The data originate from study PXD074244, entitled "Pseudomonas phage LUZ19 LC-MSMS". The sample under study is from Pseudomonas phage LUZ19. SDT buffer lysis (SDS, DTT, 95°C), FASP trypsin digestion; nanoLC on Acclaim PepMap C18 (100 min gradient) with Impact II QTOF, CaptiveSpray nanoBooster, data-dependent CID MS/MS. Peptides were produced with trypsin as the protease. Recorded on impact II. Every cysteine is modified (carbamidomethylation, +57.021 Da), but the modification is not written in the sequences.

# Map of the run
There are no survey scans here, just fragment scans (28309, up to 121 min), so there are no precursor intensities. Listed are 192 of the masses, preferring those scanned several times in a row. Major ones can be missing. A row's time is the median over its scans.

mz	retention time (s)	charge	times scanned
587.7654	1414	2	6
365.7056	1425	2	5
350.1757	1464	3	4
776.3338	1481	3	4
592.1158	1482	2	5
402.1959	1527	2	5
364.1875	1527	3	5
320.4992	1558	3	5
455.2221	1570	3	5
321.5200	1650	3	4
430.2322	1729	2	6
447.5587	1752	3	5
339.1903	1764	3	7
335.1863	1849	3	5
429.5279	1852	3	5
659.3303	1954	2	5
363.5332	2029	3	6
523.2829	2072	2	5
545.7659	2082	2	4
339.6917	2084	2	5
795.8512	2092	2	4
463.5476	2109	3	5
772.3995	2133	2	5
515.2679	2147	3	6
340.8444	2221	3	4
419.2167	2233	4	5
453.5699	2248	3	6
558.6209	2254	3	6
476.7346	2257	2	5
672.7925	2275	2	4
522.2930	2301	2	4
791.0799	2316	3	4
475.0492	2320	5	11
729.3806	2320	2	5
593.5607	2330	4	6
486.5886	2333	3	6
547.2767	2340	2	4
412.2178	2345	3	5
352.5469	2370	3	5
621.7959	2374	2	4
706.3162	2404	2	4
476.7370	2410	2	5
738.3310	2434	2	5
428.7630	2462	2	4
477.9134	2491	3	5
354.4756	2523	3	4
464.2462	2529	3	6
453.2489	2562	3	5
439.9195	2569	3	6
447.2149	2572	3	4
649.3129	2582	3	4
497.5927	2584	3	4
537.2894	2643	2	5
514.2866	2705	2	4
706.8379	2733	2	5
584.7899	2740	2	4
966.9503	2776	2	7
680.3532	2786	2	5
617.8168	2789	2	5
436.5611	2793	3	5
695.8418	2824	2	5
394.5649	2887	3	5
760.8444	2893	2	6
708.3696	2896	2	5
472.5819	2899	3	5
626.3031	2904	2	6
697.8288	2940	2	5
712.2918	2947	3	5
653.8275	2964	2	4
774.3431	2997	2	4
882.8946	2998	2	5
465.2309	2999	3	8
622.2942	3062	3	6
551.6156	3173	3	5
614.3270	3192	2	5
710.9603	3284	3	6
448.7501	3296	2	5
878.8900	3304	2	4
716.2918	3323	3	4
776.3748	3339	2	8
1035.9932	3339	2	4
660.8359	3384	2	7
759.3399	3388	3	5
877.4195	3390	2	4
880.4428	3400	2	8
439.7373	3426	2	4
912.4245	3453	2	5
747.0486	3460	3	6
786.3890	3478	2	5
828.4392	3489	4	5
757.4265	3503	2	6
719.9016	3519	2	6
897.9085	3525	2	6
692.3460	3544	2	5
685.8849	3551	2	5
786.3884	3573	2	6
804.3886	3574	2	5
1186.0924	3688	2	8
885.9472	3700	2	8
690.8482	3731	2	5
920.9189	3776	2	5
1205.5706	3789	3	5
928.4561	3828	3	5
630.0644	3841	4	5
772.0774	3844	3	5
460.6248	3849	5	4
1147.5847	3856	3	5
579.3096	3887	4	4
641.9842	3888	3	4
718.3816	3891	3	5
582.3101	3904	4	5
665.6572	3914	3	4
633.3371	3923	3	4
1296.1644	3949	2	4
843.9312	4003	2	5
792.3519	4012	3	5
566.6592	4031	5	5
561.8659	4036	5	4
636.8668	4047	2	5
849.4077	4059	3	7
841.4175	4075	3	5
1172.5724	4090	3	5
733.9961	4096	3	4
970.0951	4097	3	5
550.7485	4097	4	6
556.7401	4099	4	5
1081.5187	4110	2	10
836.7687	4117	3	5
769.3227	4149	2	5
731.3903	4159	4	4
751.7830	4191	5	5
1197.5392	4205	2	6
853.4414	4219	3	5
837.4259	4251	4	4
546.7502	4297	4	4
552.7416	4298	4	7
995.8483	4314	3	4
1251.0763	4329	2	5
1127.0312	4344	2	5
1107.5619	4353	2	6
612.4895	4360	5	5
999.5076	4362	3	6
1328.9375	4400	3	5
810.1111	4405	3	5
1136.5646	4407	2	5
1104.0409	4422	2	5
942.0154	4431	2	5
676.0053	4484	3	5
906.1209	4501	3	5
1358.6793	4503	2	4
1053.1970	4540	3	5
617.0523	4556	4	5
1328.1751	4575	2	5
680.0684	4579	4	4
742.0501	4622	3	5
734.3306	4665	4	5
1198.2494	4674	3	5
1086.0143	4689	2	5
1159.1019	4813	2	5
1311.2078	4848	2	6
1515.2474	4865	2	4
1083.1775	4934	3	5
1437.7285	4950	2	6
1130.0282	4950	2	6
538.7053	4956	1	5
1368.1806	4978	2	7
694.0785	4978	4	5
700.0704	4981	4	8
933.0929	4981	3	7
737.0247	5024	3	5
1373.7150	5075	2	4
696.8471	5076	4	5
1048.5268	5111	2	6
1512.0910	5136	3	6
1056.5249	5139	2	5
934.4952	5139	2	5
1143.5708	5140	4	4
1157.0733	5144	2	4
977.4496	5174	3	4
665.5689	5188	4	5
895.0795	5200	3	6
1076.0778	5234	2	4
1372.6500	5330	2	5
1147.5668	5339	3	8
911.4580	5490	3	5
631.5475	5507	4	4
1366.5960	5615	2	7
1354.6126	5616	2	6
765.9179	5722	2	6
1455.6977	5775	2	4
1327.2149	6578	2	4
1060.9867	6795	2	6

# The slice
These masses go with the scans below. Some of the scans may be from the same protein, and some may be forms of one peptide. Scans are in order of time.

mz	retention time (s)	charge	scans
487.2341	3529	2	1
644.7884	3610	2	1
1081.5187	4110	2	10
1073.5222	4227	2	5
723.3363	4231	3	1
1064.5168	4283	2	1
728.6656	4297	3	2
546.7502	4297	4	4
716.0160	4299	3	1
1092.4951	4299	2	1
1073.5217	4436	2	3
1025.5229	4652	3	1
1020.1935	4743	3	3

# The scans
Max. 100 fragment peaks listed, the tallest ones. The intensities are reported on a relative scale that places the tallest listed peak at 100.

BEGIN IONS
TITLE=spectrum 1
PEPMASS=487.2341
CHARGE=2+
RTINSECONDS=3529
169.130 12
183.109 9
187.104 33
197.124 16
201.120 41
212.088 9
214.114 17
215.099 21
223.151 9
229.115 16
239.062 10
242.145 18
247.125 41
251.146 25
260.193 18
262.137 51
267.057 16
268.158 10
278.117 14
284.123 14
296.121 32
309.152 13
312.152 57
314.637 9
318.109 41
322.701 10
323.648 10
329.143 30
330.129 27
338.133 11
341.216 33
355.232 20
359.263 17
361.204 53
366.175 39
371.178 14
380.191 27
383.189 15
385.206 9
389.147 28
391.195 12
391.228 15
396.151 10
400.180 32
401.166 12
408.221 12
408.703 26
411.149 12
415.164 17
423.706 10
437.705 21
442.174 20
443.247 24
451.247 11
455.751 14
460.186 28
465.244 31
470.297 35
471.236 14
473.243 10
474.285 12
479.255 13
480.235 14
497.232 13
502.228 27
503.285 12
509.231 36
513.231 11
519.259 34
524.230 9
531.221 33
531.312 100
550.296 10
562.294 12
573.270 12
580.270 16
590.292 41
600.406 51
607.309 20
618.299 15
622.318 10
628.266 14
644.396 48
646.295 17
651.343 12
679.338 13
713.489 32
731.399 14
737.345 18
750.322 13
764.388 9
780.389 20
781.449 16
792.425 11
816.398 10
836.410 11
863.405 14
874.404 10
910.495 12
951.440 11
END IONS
Top candidate: AAAMDAPVDL
How sure: 0.65
Close rivals: other, 0.35
Source protein: Major capsid protein (gp32, A9J7B7), if the peptide is right
Ions assigned:
247.13  y2
443.25  y4
214.11  b3
460.19  b5
531.22  b6
628.27  b7
229.12  y2-H2O
442.17  b5-H2O

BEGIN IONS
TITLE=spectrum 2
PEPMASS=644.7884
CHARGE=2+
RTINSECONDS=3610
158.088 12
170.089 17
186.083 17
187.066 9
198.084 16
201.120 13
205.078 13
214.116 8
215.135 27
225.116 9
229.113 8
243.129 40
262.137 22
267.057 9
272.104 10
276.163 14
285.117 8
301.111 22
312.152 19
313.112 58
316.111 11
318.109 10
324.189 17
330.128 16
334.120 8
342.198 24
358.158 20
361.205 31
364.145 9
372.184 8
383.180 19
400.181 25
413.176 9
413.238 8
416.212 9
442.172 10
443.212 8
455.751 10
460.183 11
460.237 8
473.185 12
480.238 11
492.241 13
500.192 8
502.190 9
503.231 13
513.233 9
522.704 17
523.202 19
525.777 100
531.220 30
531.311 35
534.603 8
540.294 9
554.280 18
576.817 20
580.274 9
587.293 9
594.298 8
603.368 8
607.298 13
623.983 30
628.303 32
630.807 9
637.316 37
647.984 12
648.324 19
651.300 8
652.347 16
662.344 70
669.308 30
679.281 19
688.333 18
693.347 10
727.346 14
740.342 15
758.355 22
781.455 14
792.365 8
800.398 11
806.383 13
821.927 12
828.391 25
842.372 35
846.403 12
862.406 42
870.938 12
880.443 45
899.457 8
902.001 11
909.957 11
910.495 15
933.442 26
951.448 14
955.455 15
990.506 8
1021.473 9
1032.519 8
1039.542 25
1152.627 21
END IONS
Top candidate: AAAMDAPVDLEDA
How sure: 0.90
Source protein: Major capsid protein (gp32, A9J7B7)
Ions assigned:
205.08  y2
334.12  y3
758.36  y7
214.12  b3
460.18  b5
531.22  b6
727.35  b8
842.37  b9
955.46  b10
316.11  y3-H2O
740.34  y7-H2O
442.17  b5-H2O

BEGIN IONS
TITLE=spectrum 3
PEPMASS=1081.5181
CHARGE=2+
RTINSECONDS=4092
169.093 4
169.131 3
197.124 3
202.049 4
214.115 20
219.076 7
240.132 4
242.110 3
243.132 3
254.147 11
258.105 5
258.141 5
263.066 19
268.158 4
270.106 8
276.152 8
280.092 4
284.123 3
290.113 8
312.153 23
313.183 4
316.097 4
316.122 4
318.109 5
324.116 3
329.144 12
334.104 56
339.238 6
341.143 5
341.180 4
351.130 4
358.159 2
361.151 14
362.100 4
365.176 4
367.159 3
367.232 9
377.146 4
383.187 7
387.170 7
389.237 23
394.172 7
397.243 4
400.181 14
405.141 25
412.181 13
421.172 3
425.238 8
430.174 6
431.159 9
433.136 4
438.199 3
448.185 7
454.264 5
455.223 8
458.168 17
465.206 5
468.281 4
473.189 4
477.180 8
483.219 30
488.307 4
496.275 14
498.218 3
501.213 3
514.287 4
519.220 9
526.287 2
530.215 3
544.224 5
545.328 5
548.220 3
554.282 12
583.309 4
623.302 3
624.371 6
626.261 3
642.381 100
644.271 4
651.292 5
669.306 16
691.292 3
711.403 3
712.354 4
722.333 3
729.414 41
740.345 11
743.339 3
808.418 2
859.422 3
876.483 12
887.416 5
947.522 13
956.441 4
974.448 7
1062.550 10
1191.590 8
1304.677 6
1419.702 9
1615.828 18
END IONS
Top candidate: AAAM[+15.9949]DAPVDLEDAFSPGVLEK
How sure: 0.99
Source protein: Major capsid protein (gp32, A9J7B7)
Ions assigned:
276.15  y2
389.24  y3
488.31  y4
545.33  y5
642.38  y6
729.41  y7
876.48  y8
947.52  y9
1062.55  y10
1191.59  y11
1304.68  y12
1419.70  y13
1615.83  y15
808.42  y15++
214.12  b3
361.15  b4
644.27  b7
743.34  b8
258.14  y2-H2O
624.37  y6-H2O
711.40  y7-H2O
412.18  b5-CH4SO
458.17  b5-H2O
483.22  b6-CH4SO
626.26  b7-H2O
284.12  internal DAP
312.15  internal PVD
334.10  internal AM[+15.9949]D
341.18  internal SPGV
358.16  internal DLE
367.23  internal PGVL
405.14  internal AAM[+15.9949]D
421.17  internal DAFS
425.24  internal PVDL
431.16  internal M[+15.9949]DAP
473.19  internal DLED
496.28  internal PGVLE
554.28  internal PVDLE
669.31  internal PVDLED

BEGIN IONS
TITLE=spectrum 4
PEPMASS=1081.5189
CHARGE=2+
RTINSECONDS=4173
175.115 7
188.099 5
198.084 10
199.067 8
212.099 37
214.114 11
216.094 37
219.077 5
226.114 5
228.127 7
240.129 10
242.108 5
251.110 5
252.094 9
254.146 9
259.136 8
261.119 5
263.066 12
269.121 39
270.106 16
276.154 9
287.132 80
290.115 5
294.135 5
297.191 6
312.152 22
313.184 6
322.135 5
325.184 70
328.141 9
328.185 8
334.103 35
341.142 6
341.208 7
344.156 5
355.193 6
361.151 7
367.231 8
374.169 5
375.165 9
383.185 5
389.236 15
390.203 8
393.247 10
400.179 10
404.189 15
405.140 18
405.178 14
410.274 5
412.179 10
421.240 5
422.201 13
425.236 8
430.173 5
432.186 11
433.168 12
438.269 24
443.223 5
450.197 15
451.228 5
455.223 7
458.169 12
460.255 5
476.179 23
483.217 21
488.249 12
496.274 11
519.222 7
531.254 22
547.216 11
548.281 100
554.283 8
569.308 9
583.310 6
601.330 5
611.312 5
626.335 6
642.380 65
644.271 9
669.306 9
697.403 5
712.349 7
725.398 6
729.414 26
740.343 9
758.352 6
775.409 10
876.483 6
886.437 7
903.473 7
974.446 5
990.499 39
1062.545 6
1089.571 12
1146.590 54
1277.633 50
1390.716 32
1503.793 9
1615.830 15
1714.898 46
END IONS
The same precursor as scan 3. The peaks in common include scan 3's b7, y2, y3, y6, y7, y8, y10 and y15.
Top candidate: AAAM[+15.9949]DAPVDLEDAFSPGVLEK
How sure: 0.90
Source protein: Major capsid protein (gp32, A9J7B7)
Ions assigned:
276.15  y2
389.24  y3
642.38  y6
729.41  y7
876.48  y8
1062.55  y10
1615.83  y15
361.15  b4
476.18  b5
547.22  b6
644.27  b7
412.18  b5-CH4SO
458.17  b5-H2O
483.22  b6-CH4SO
519.22  a6

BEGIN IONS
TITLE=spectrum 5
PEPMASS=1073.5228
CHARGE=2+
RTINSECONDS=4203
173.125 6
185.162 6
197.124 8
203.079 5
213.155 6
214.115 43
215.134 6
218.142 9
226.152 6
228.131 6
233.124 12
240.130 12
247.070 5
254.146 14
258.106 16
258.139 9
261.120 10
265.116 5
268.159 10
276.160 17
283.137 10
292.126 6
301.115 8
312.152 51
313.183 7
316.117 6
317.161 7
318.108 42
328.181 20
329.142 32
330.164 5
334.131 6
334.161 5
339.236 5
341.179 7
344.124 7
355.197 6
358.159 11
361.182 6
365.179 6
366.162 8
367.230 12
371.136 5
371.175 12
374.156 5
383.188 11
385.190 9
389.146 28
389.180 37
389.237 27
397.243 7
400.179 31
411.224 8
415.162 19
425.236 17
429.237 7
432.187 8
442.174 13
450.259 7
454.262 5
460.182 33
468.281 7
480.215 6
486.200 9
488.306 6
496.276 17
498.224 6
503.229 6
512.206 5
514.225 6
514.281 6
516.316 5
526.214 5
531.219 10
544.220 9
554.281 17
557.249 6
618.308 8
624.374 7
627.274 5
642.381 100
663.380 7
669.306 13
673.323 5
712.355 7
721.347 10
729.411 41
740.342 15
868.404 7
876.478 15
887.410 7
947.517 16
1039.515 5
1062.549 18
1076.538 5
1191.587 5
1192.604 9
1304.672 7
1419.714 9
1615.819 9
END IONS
Relative to scan 3, the neutral mass is about 15.99 Da lighter. The peaks in common include scan 3's y7, y8, y9, y10, y11, y12, y13 and y15.
Top candidate: AAAMDAPVDLEDAFSPGVLEK
How sure: 0.99
Source protein: Major capsid protein (gp32, A9J7B7)
Ions assigned:
276.16  y2
389.24  y3
488.31  y4
642.38  y6
729.41  y7
876.48  y8
947.52  y9
1062.55  y10
1191.59  y11
1304.67  y12
1419.71  y13
1615.82  y15
214.12  b3
460.18  b5
531.22  b6
624.37  y6-H2O
442.17  b5-H2O
432.19  a5
503.23  a6
312.15  internal PVD
341.18  internal SPGV
358.16  internal DLE
367.23  internal PGVL
389.15  internal AAMD
389.18  internal FSPG
415.16  internal MDAP
425.24  internal PVDL
496.28  internal PGVLE
554.28  internal PVDLE
669.31  internal PVDLED

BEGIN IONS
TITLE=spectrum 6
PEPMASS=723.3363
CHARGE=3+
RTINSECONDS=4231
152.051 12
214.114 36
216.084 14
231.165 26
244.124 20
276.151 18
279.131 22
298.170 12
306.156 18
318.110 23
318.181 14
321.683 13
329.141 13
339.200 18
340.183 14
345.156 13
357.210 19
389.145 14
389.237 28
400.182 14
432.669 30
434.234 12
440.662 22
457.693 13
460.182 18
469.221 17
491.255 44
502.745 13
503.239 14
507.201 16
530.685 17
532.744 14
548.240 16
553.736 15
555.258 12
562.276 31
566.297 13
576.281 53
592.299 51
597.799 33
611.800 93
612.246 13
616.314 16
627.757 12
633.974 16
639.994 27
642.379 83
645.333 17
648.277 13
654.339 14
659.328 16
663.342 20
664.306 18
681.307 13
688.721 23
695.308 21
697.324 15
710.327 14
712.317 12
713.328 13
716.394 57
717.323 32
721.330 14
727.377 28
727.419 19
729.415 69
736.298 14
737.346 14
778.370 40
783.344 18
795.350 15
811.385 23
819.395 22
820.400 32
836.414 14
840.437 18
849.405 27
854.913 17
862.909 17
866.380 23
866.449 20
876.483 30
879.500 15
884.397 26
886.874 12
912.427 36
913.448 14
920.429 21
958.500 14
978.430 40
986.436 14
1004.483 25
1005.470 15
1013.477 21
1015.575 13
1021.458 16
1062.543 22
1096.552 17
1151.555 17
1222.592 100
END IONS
Against scan 5, the neutral mass is about 21.96 Da heavier. The peaks in common include scan 5's b3, b5, y3, y6, y7, y8 and y10.
Top candidate: AAAMDAPVDLEDAFSPGVLEK plus a sodium ion in place of a proton (+21.982 Da), site not determined
How sure: 0.90
Source protein: Major capsid protein (gp32, A9J7B7)
Ions assigned:
276.15  y2
389.24  y3
642.38  y6
729.42  y7
876.48  y8
1062.54  y10
721.33  y13++
819.40  y15++
854.91  y16++
912.43  y17++
1013.48  y19++
214.11  b3
345.16  b4
460.18  b5
1004.48  y19-H2O++
717.32  p-H2O+++

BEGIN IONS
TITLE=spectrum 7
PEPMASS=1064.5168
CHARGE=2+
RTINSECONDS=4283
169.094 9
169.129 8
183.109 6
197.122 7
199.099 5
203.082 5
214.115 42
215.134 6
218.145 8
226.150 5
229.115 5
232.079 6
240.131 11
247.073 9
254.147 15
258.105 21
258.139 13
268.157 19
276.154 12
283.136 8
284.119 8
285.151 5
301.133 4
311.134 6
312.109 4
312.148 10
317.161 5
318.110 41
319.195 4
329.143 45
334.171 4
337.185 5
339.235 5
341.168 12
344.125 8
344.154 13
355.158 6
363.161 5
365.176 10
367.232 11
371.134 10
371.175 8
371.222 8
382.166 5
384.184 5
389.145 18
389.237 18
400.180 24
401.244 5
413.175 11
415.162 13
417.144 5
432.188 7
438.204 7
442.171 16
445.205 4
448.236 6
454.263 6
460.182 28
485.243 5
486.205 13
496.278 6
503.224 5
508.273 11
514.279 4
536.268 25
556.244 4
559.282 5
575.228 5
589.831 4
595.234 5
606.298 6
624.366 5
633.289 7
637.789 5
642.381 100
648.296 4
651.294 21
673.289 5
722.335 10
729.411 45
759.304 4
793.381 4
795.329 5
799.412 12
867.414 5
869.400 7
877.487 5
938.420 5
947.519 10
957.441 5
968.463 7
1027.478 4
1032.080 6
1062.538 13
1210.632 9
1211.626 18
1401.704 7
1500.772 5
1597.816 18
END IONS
Compared with scan 5, the neutral mass is about 18.01 Da lighter. The peaks in common include scan 5's b3, b5, y2, y3, y6, y7, y9 and y10. Shifted by that mass: that scan's y13 to 1401.70, y15 to 1597.82.
Top candidate: AAAMDAPVD[-18.0106]LEDAFSPGVLEK
How sure: 0.70
Close rivals: AAAMDAPVDLE[-18.0106]DAFSPGVLEK, 0.15; other, 0.15
Same sequence; the site is what is uncertain.
Source protein: Major capsid protein (gp32, A9J7B7)
Ions assigned, assuming the first:
276.15  y2
389.24  y3
642.38  y6
729.41  y7
947.52  y9
1062.54  y10
1401.70  y13
1500.77  y14
1597.82  y15
799.41  y15++
214.12  b3
460.18  b5
371.22  y3-H2O
624.37  y6-H2O
442.17  b5-H2O
432.19  a5
318.11  internal AMD
367.23  internal PGVL
389.15  internal AAMD
415.16  internal MDAP
496.28  internal PGVLE
536.27  internal PVD[-18.0106]LE
651.29  internal PVD[-18.0106]LED

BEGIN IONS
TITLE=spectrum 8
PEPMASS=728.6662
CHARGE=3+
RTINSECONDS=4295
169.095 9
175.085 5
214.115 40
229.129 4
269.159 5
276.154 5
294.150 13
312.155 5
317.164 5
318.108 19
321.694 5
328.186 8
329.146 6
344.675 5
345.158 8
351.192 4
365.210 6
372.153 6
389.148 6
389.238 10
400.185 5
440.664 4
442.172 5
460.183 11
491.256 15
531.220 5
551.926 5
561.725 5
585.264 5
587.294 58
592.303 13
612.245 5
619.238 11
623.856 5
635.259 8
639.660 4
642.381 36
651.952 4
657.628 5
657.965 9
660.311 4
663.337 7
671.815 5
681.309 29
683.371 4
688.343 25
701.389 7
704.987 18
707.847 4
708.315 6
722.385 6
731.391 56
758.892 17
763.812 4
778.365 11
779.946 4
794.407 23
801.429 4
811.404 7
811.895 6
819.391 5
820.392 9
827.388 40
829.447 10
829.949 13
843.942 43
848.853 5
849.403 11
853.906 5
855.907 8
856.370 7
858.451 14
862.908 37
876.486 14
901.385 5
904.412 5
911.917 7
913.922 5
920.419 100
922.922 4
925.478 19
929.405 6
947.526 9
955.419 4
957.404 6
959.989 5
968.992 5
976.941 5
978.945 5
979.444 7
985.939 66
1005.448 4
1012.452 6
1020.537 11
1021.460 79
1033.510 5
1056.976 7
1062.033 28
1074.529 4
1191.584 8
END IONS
Compared with scan 5, this peptide measures about 37.95 Da heavier. Shared peaks include scan 5's b3, b5, b6, y2, y3, y6, y8 and y11.
Top candidate: AAAMDAPVDLEDAFSPGVLEK with a potassium ion in place of a proton (+37.956 Da) (unlocalised)
How sure: 0.90
Source protein: Major capsid protein (gp32, A9J7B7)
Ions assigned:
276.15  y2
389.24  y3
642.38  y6
321.69  y6++
365.21  y7++
876.49  y8
1191.58  y11
827.39  y15++
862.91  y16++
920.42  y17++
985.94  y18++
657.63  y18+++
1021.46  y19++
681.31  y19+++
1056.98  y20++
704.99  y20+++
214.12  b3
345.16  b4
460.18  b5
531.22  b6
587.29  y11-H2O++
853.91  y16-H2O++
976.94  y18-H2O++
1012.45  y19-H2O++
442.17  b5-H2O
317.16  a4
169.10  internal AP
318.11  internal AMD
389.15  internal AAMD
657.97  y18+++ M+1

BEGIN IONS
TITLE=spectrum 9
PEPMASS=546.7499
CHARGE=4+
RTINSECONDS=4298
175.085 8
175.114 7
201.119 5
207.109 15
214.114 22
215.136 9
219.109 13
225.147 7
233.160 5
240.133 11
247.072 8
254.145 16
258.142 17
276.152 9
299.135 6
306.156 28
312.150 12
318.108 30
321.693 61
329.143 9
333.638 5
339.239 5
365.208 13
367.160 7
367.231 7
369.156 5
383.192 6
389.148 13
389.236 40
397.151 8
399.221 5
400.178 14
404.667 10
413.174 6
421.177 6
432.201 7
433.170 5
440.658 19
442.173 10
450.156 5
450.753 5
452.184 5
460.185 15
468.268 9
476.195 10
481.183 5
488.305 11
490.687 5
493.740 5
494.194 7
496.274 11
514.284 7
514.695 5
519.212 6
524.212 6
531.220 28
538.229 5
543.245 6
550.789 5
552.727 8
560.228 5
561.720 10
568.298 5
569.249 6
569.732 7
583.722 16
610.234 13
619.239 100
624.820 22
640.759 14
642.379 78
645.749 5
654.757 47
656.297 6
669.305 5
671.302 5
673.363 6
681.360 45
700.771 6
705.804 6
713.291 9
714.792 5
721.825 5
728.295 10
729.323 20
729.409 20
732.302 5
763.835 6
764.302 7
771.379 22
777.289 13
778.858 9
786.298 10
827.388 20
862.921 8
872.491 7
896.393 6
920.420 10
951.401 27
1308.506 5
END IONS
Relative to scan 5, the neutral mass is about 37.94 Da heavier. The peaks in common include scan 5's b5, b6, y2, y3, y4, y6 and y7.
Top candidate: AAAMDAPVDLEDAFSPGVLEK with a calcium ion in place of two protons (+37.947 Da); the site is not settled
How sure: 0.90
Source protein: Major capsid protein (gp32, A9J7B7)
Ions assigned:
276.15  y2
389.24  y3
488.31  y4
642.38  y6
321.69  y6++
729.41  y7
365.21  y7++
729.32  y13++
778.86  y14++
827.39  y15++
920.42  y17++
460.19  b5
531.22  b6
1308.51  b13
258.14  y2-H2O
442.17  b5-H2O
318.11  internal AMD
367.23  internal PGVL
383.19  internal DAPV
389.15  internal AAMD
399.22  internal GVLE
496.27  internal PGVLE

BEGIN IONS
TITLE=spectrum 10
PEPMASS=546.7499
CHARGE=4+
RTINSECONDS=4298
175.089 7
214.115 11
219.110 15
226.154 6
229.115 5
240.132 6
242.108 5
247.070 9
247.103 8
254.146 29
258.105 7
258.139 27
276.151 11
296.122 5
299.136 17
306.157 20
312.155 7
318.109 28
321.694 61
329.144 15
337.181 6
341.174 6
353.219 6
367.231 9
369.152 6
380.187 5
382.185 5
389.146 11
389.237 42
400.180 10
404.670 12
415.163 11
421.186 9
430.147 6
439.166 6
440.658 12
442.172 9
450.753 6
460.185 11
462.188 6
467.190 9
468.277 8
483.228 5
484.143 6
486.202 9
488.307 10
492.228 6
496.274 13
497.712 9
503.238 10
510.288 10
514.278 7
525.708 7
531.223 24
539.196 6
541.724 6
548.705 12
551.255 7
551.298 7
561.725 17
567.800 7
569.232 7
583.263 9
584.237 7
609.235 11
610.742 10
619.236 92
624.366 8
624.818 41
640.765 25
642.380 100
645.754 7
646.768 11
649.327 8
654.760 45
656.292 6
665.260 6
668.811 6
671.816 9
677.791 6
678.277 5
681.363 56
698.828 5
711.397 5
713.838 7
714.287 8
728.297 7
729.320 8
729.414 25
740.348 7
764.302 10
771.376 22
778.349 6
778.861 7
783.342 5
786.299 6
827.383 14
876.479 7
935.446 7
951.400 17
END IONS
The same precursor as scan 9 and at about the same time. A modification may sit on another residue here, which would move the fragments between the two sites. Shared peaks include scan 9's y3, y4, y6, y6++, y7, y13++, y14++ and y15++.
Top candidate: AAAMDAPVDLEDAFSPGVLEK plus a calcium ion in place of two protons (+37.947 Da), site not determined
How sure: 0.90
Source protein: Major capsid protein (gp32, A9J7B7)
Ions assigned:
276.15  y2
389.24  y3
488.31  y4
642.38  y6
321.69  y6++
729.41  y7
876.48  y8
671.82  y12++
729.32  y13++
778.86  y14++
827.38  y15++
214.12  b3
460.19  b5
531.22  b6
624.37  y6-H2O
711.40  y7-H2O
442.17  b5-H2O
312.16  internal PVD
318.11  internal AMD
367.23  internal PGVL
389.15  internal AAMD
415.16  internal MDAP
496.27  internal PGVLE

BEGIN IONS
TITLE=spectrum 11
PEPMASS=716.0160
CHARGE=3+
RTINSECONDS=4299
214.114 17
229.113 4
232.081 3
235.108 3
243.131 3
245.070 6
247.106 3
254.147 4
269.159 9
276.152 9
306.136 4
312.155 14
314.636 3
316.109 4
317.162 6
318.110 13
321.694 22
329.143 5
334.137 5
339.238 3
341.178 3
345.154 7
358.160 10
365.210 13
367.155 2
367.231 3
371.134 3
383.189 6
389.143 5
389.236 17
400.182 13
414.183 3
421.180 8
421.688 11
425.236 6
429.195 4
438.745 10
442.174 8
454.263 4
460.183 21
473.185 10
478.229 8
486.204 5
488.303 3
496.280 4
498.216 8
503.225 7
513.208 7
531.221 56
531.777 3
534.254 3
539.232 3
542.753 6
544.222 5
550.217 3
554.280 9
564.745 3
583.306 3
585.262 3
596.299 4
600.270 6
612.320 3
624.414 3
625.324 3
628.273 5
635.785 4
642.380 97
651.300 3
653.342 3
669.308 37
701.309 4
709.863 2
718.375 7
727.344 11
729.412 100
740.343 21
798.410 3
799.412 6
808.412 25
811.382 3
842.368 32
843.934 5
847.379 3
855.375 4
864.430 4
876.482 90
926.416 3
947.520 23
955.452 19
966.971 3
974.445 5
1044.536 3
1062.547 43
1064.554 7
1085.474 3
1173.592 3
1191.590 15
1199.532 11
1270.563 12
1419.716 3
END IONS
Same neutral mass as scan 5, in a different charge state, but 2 min later. The peaks in common include scan 5's y4, y6, y7, y8, y9, y10, y11 and y13.
Top candidate: AAAMDAPVDLEDAFSPGVLEK
How sure: 0.99
Source protein: Major capsid protein (gp32, A9J7B7)
Ions assigned:
276.15  y2
389.24  y3
488.30  y4
642.38  y6
321.69  y6++
729.41  y7
365.21  y7++
876.48  y8
438.75  y8++
947.52  y9
1062.55  y10
531.78  y10++
1191.59  y11
596.30  y11++
1419.72  y13
808.41  y15++
843.93  y16++
966.97  y18++
345.15  b4
460.18  b5
531.22  b6
628.27  b7
727.34  b8
842.37  b9
955.45  b10
1199.53  b12
1270.56  b13
1044.54  y10-H2O
1173.59  y11-H2O
799.41  y15-H2O++
442.17  b5-H2O
513.21  b6-H2O
317.16  a4
503.23  a6
235.11  internal FS
312.16  internal PVD
318.11  internal AMD
334.14  internal DAF
358.16  internal DLE
367.23  internal PGVL
383.19  internal DAPV
425.24  internal PVDL
429.20  internal LEDA
473.19  internal DLED
554.28  internal PVDLE
669.31  internal PVDLED

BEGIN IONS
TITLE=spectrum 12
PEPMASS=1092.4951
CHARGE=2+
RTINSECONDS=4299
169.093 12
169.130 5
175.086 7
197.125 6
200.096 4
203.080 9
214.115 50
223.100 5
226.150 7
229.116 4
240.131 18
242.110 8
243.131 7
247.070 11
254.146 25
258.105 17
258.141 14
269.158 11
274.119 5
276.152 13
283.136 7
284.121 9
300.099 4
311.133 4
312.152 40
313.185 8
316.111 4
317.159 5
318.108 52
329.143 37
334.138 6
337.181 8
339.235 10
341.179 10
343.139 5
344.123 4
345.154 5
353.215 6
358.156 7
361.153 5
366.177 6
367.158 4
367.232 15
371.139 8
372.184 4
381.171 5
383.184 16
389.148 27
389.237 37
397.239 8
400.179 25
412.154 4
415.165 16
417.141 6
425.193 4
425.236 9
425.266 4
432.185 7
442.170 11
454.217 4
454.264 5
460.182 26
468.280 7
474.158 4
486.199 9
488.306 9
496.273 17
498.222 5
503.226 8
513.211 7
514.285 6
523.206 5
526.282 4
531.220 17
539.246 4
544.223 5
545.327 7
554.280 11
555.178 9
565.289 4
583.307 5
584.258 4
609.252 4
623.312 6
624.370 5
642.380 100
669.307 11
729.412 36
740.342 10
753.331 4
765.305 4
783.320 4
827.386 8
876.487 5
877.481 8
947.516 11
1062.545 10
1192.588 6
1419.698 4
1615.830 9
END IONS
Same neutral mass and time as scan 10, whose b6, y2, y3, y4, y6, y7, y8 and y15++ are here too. So it is probably the same peptide, though this scan can't settle it alone.
Top candidate: no reliable match

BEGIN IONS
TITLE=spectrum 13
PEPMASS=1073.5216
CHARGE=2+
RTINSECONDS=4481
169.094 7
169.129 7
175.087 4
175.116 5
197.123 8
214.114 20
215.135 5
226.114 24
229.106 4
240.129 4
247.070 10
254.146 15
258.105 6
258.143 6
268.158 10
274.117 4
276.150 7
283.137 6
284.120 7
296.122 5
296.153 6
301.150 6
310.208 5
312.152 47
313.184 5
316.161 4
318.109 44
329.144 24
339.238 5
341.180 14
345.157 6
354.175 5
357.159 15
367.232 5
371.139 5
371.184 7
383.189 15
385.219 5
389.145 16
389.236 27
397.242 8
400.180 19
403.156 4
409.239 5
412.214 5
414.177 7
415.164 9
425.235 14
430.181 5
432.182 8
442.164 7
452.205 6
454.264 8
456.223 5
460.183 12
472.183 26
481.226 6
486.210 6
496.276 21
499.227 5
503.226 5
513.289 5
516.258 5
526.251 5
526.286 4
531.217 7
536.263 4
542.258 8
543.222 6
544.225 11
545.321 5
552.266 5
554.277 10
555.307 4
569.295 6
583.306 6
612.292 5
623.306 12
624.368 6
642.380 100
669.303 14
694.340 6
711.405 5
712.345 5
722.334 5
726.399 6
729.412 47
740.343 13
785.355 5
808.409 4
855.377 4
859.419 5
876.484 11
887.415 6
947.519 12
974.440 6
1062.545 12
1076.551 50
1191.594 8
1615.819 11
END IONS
The same precursor as scan 5, but 5 min later. The peaks in common include that scan's y3, y6, y7, y8, y9, y10, y11 and y15.
Top candidate: AAAMDAPVDLEDAFSPGVLEK
How sure: 0.99
Source protein: Major capsid protein (gp32, A9J7B7)
Ions assigned:
389.24  y3
545.32  y5
642.38  y6
729.41  y7
876.48  y8
947.52  y9
1062.55  y10
1191.59  y11
1615.82  y15
808.41  y15++
345.16  b4
460.18  b5
531.22  b6
258.14  y2-H2O
624.37  y6-H2O
711.41  y7-H2O
503.23  a6
312.15  internal PVD
318.11  internal AMD
341.18  internal SPGV
367.23  internal PGVL
383.19  internal DAPV
389.15  internal AAMD
415.16  internal MDAP
425.24  internal PVDL
496.28  internal PGVLE
554.28  internal PVDLE
669.30  internal PVDLED

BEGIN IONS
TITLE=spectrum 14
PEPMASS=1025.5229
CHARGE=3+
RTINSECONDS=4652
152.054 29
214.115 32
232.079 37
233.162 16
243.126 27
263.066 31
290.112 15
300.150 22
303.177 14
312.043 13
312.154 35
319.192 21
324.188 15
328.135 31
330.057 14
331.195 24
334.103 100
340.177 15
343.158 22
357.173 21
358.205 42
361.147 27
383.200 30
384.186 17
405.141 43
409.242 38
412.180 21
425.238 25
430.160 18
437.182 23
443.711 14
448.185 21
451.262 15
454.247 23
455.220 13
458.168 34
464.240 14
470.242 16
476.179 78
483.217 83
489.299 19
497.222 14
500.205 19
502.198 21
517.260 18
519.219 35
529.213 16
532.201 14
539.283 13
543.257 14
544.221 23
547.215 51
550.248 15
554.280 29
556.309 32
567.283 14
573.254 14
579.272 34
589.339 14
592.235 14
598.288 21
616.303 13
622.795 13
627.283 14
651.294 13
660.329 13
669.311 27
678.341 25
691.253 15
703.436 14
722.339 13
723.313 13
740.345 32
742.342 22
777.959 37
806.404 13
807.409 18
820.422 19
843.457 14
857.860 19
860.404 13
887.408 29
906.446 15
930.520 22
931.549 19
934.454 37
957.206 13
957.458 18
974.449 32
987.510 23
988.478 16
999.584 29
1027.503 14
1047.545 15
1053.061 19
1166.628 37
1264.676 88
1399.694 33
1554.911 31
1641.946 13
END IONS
Against scan 4, this peptide measures about 912.52 Da heavier. The peaks in common include that scan's b4, b5 and b6. Moved by the same mass: scan 4's y6 to 1554.91 (y15 here), y7 to 1641.95 (y16 here).
Top candidate: AAAM[+15.9949]DAPVDLEDAFSPGVLEKLDLTGLTAK
How sure: 0.90
Source protein: Major capsid protein (gp32, A9J7B7)
Ions assigned:
319.19  y3
489.30  y5
703.44  y7
931.55  y9
1554.91  y15
777.96  y15++
1641.95  y16
930.52  y18++
1166.63  y22++
1264.68  y24++
214.12  b3
361.15  b4
476.18  b5
547.22  b6
412.18  b5-CH4SO
458.17  b5-H2O
483.22  b6-CH4SO
529.21  b6-H2O
448.19  a5
519.22  a6
312.15  internal PVD
334.10  internal AM[+15.9949]D
405.14  internal AAM[+15.9949]D
425.24  internal PVDL
554.28  internal PVDLE
669.31  internal PVDLED

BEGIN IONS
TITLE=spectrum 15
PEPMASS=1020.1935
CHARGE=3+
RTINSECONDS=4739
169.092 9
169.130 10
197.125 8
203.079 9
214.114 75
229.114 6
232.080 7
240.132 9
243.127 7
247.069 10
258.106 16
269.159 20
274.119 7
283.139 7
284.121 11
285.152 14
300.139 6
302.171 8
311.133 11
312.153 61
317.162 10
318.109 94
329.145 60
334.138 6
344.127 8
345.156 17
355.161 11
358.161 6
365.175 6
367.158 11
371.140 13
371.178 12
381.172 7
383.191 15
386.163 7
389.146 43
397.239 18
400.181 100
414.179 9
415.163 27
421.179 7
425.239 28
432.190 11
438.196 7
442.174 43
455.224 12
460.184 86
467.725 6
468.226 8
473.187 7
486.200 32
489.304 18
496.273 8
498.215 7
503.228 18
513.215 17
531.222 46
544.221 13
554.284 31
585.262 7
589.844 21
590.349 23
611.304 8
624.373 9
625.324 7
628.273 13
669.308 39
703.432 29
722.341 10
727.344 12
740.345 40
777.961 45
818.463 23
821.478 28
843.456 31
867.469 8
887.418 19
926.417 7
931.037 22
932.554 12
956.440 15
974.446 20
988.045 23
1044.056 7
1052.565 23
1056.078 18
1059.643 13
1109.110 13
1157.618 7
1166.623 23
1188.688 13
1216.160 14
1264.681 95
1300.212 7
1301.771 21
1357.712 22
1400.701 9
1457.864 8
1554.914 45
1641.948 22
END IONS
Relative to scan 14, this peptide measures about 15.99 Da lighter. Recurring here: scan 14's y5, y7, y15, y15++, y16, y22++ and y24++. Shifted by that mass: scan 14's b4 to 345.16, b5 to 460.18, b6 to 531.22.
Top candidate: AAAMDAPVDLEDAFSPGVLEKLDLTGLTAK
How sure: 0.99
Source protein: Major capsid protein (gp32, A9J7B7)
Ions assigned:
489.30  y5
590.35  y6
703.43  y7
818.46  y8
1059.64  y10
1188.69  y11
1301.77  y12
1457.86  y14
1554.91  y15
777.96  y15++
1641.95  y16
821.48  y16++
988.05  y19++
1052.57  y20++
1109.11  y21++
1166.62  y22++
1216.16  y23++
1264.68  y24++
1300.21  y25++
1357.71  y26++
345.16  b4
460.18  b5
531.22  b6
628.27  b7
727.34  b8
302.17  y3-NH3
1044.06  y20-NH3++
1157.62  y22-H2O++
442.17  b5-H2O
513.22  b6-H2O
432.19  a5
503.23  a6
312.15  internal PVD
334.14  internal DAF
358.16  internal DLE
383.19  internal DAPV
415.16  internal MDAP
425.24  internal PVDL
473.19  internal DLED
554.28  internal PVDLE
624.37  internal PGVLEK
669.31  internal PVDLED

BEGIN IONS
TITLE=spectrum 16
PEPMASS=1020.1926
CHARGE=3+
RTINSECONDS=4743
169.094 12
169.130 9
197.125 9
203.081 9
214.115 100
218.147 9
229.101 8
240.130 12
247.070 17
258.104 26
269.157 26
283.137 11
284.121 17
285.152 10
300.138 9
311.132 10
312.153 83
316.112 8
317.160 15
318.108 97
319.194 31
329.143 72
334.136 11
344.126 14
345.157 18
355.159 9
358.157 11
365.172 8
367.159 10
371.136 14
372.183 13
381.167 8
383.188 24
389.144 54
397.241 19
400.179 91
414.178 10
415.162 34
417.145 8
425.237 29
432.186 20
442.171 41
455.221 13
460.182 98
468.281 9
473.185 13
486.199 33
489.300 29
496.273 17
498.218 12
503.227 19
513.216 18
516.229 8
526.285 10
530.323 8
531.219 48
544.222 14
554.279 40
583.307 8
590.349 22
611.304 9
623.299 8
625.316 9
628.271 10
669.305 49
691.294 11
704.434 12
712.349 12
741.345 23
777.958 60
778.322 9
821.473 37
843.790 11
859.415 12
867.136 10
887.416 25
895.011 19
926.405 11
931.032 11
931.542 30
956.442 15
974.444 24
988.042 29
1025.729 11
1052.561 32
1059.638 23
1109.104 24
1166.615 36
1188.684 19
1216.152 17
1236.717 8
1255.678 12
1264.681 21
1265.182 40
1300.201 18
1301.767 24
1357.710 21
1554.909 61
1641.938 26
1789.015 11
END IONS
Same precursor as scan 15 and at about the same time. Recurring here: scan 15's y19++, y20++, y21++, y22++, y23++, y24++, y25++ and y26++.
Top candidate: AAAMDAPVDLEDAFSPGVLEKLDLTGLTAK
How sure: 0.99
Source protein: Major capsid protein (gp32, A9J7B7)
Ions assigned:
218.15  y2
319.19  y3
489.30  y5
590.35  y6
931.54  y9
1059.64  y10
530.32  y10++
1188.68  y11
1301.77  y12
1554.91  y15
777.96  y15++
1641.94  y16
821.47  y16++
1789.02  y17
895.01  y17++
988.04  y19++
1052.56  y20++
1109.10  y21++
1166.62  y22++
1216.15  y23++
1264.68  y24++
1300.20  y25++
1357.71  y26++
214.12  b3
345.16  b4
460.18  b5
531.22  b6
628.27  b7
1255.68  y24-H2O++
442.17  b5-H2O
513.22  b6-H2O
503.23  a6
284.12  internal DAP
312.15  internal PVD
316.11  internal EDA
318.11  internal AMD
415.16  internal MDAP
425.24  internal PVDL
473.19  internal DLED
496.27  internal PGVLE
554.28  internal PVDLE
669.31  internal PVDLED
1265.18  y24++ M+1

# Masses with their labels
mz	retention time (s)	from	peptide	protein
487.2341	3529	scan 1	AAAMDAPVDL (uncertain)	gp32, if the peptide is right
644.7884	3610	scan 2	AAAMDAPVDLEDA	gp32
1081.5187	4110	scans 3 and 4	AAAM[+15.9949]DAPVDLEDAFSPGVLEK	gp32
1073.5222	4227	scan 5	AAAMDAPVDLEDAFSPGVLEK	gp32
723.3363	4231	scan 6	AAAMDAPVDLEDAFSPGVLEK with a sodium ion in place of a proton (+21.982 Da) (unlocalised)	gp32
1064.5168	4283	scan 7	AAAMDAPVD[-18.0106]LEDAFSPGVLEK (site uncertain)	gp32
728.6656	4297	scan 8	AAAMDAPVDLEDAFSPGVLEK with a potassium ion in place of a proton (+37.956 Da); the site is not settled	gp32
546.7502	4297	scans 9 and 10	AAAMDAPVDLEDAFSPGVLEK with a calcium ion in place of two protons (+37.947 Da); the site is not settled	gp32
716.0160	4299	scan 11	AAAMDAPVDLEDAFSPGVLEK	gp32
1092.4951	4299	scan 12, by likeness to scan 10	AAAMDAPVDLEDAFSPGVLEK plus a calcium ion in place of two protons (+37.947 Da), site not determined	gp32
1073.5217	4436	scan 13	AAAMDAPVDLEDAFSPGVLEK	gp32
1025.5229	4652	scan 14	AAAM[+15.9949]DAPVDLEDAFSPGVLEKLDLTGLTAK	gp32
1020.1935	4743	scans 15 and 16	AAAMDAPVDLEDAFSPGVLEKLDLTGLTAK	gp32

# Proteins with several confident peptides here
- Scans 2, 3, 4, 5, 6, 7, 8, 9, 10, 11, 13, 14, 15 and 16: 3 peptides of Major capsid protein (gp32, A9J7B7). These scans cover residues 137-166 of its 335 residues. Scan 1 may belong here too.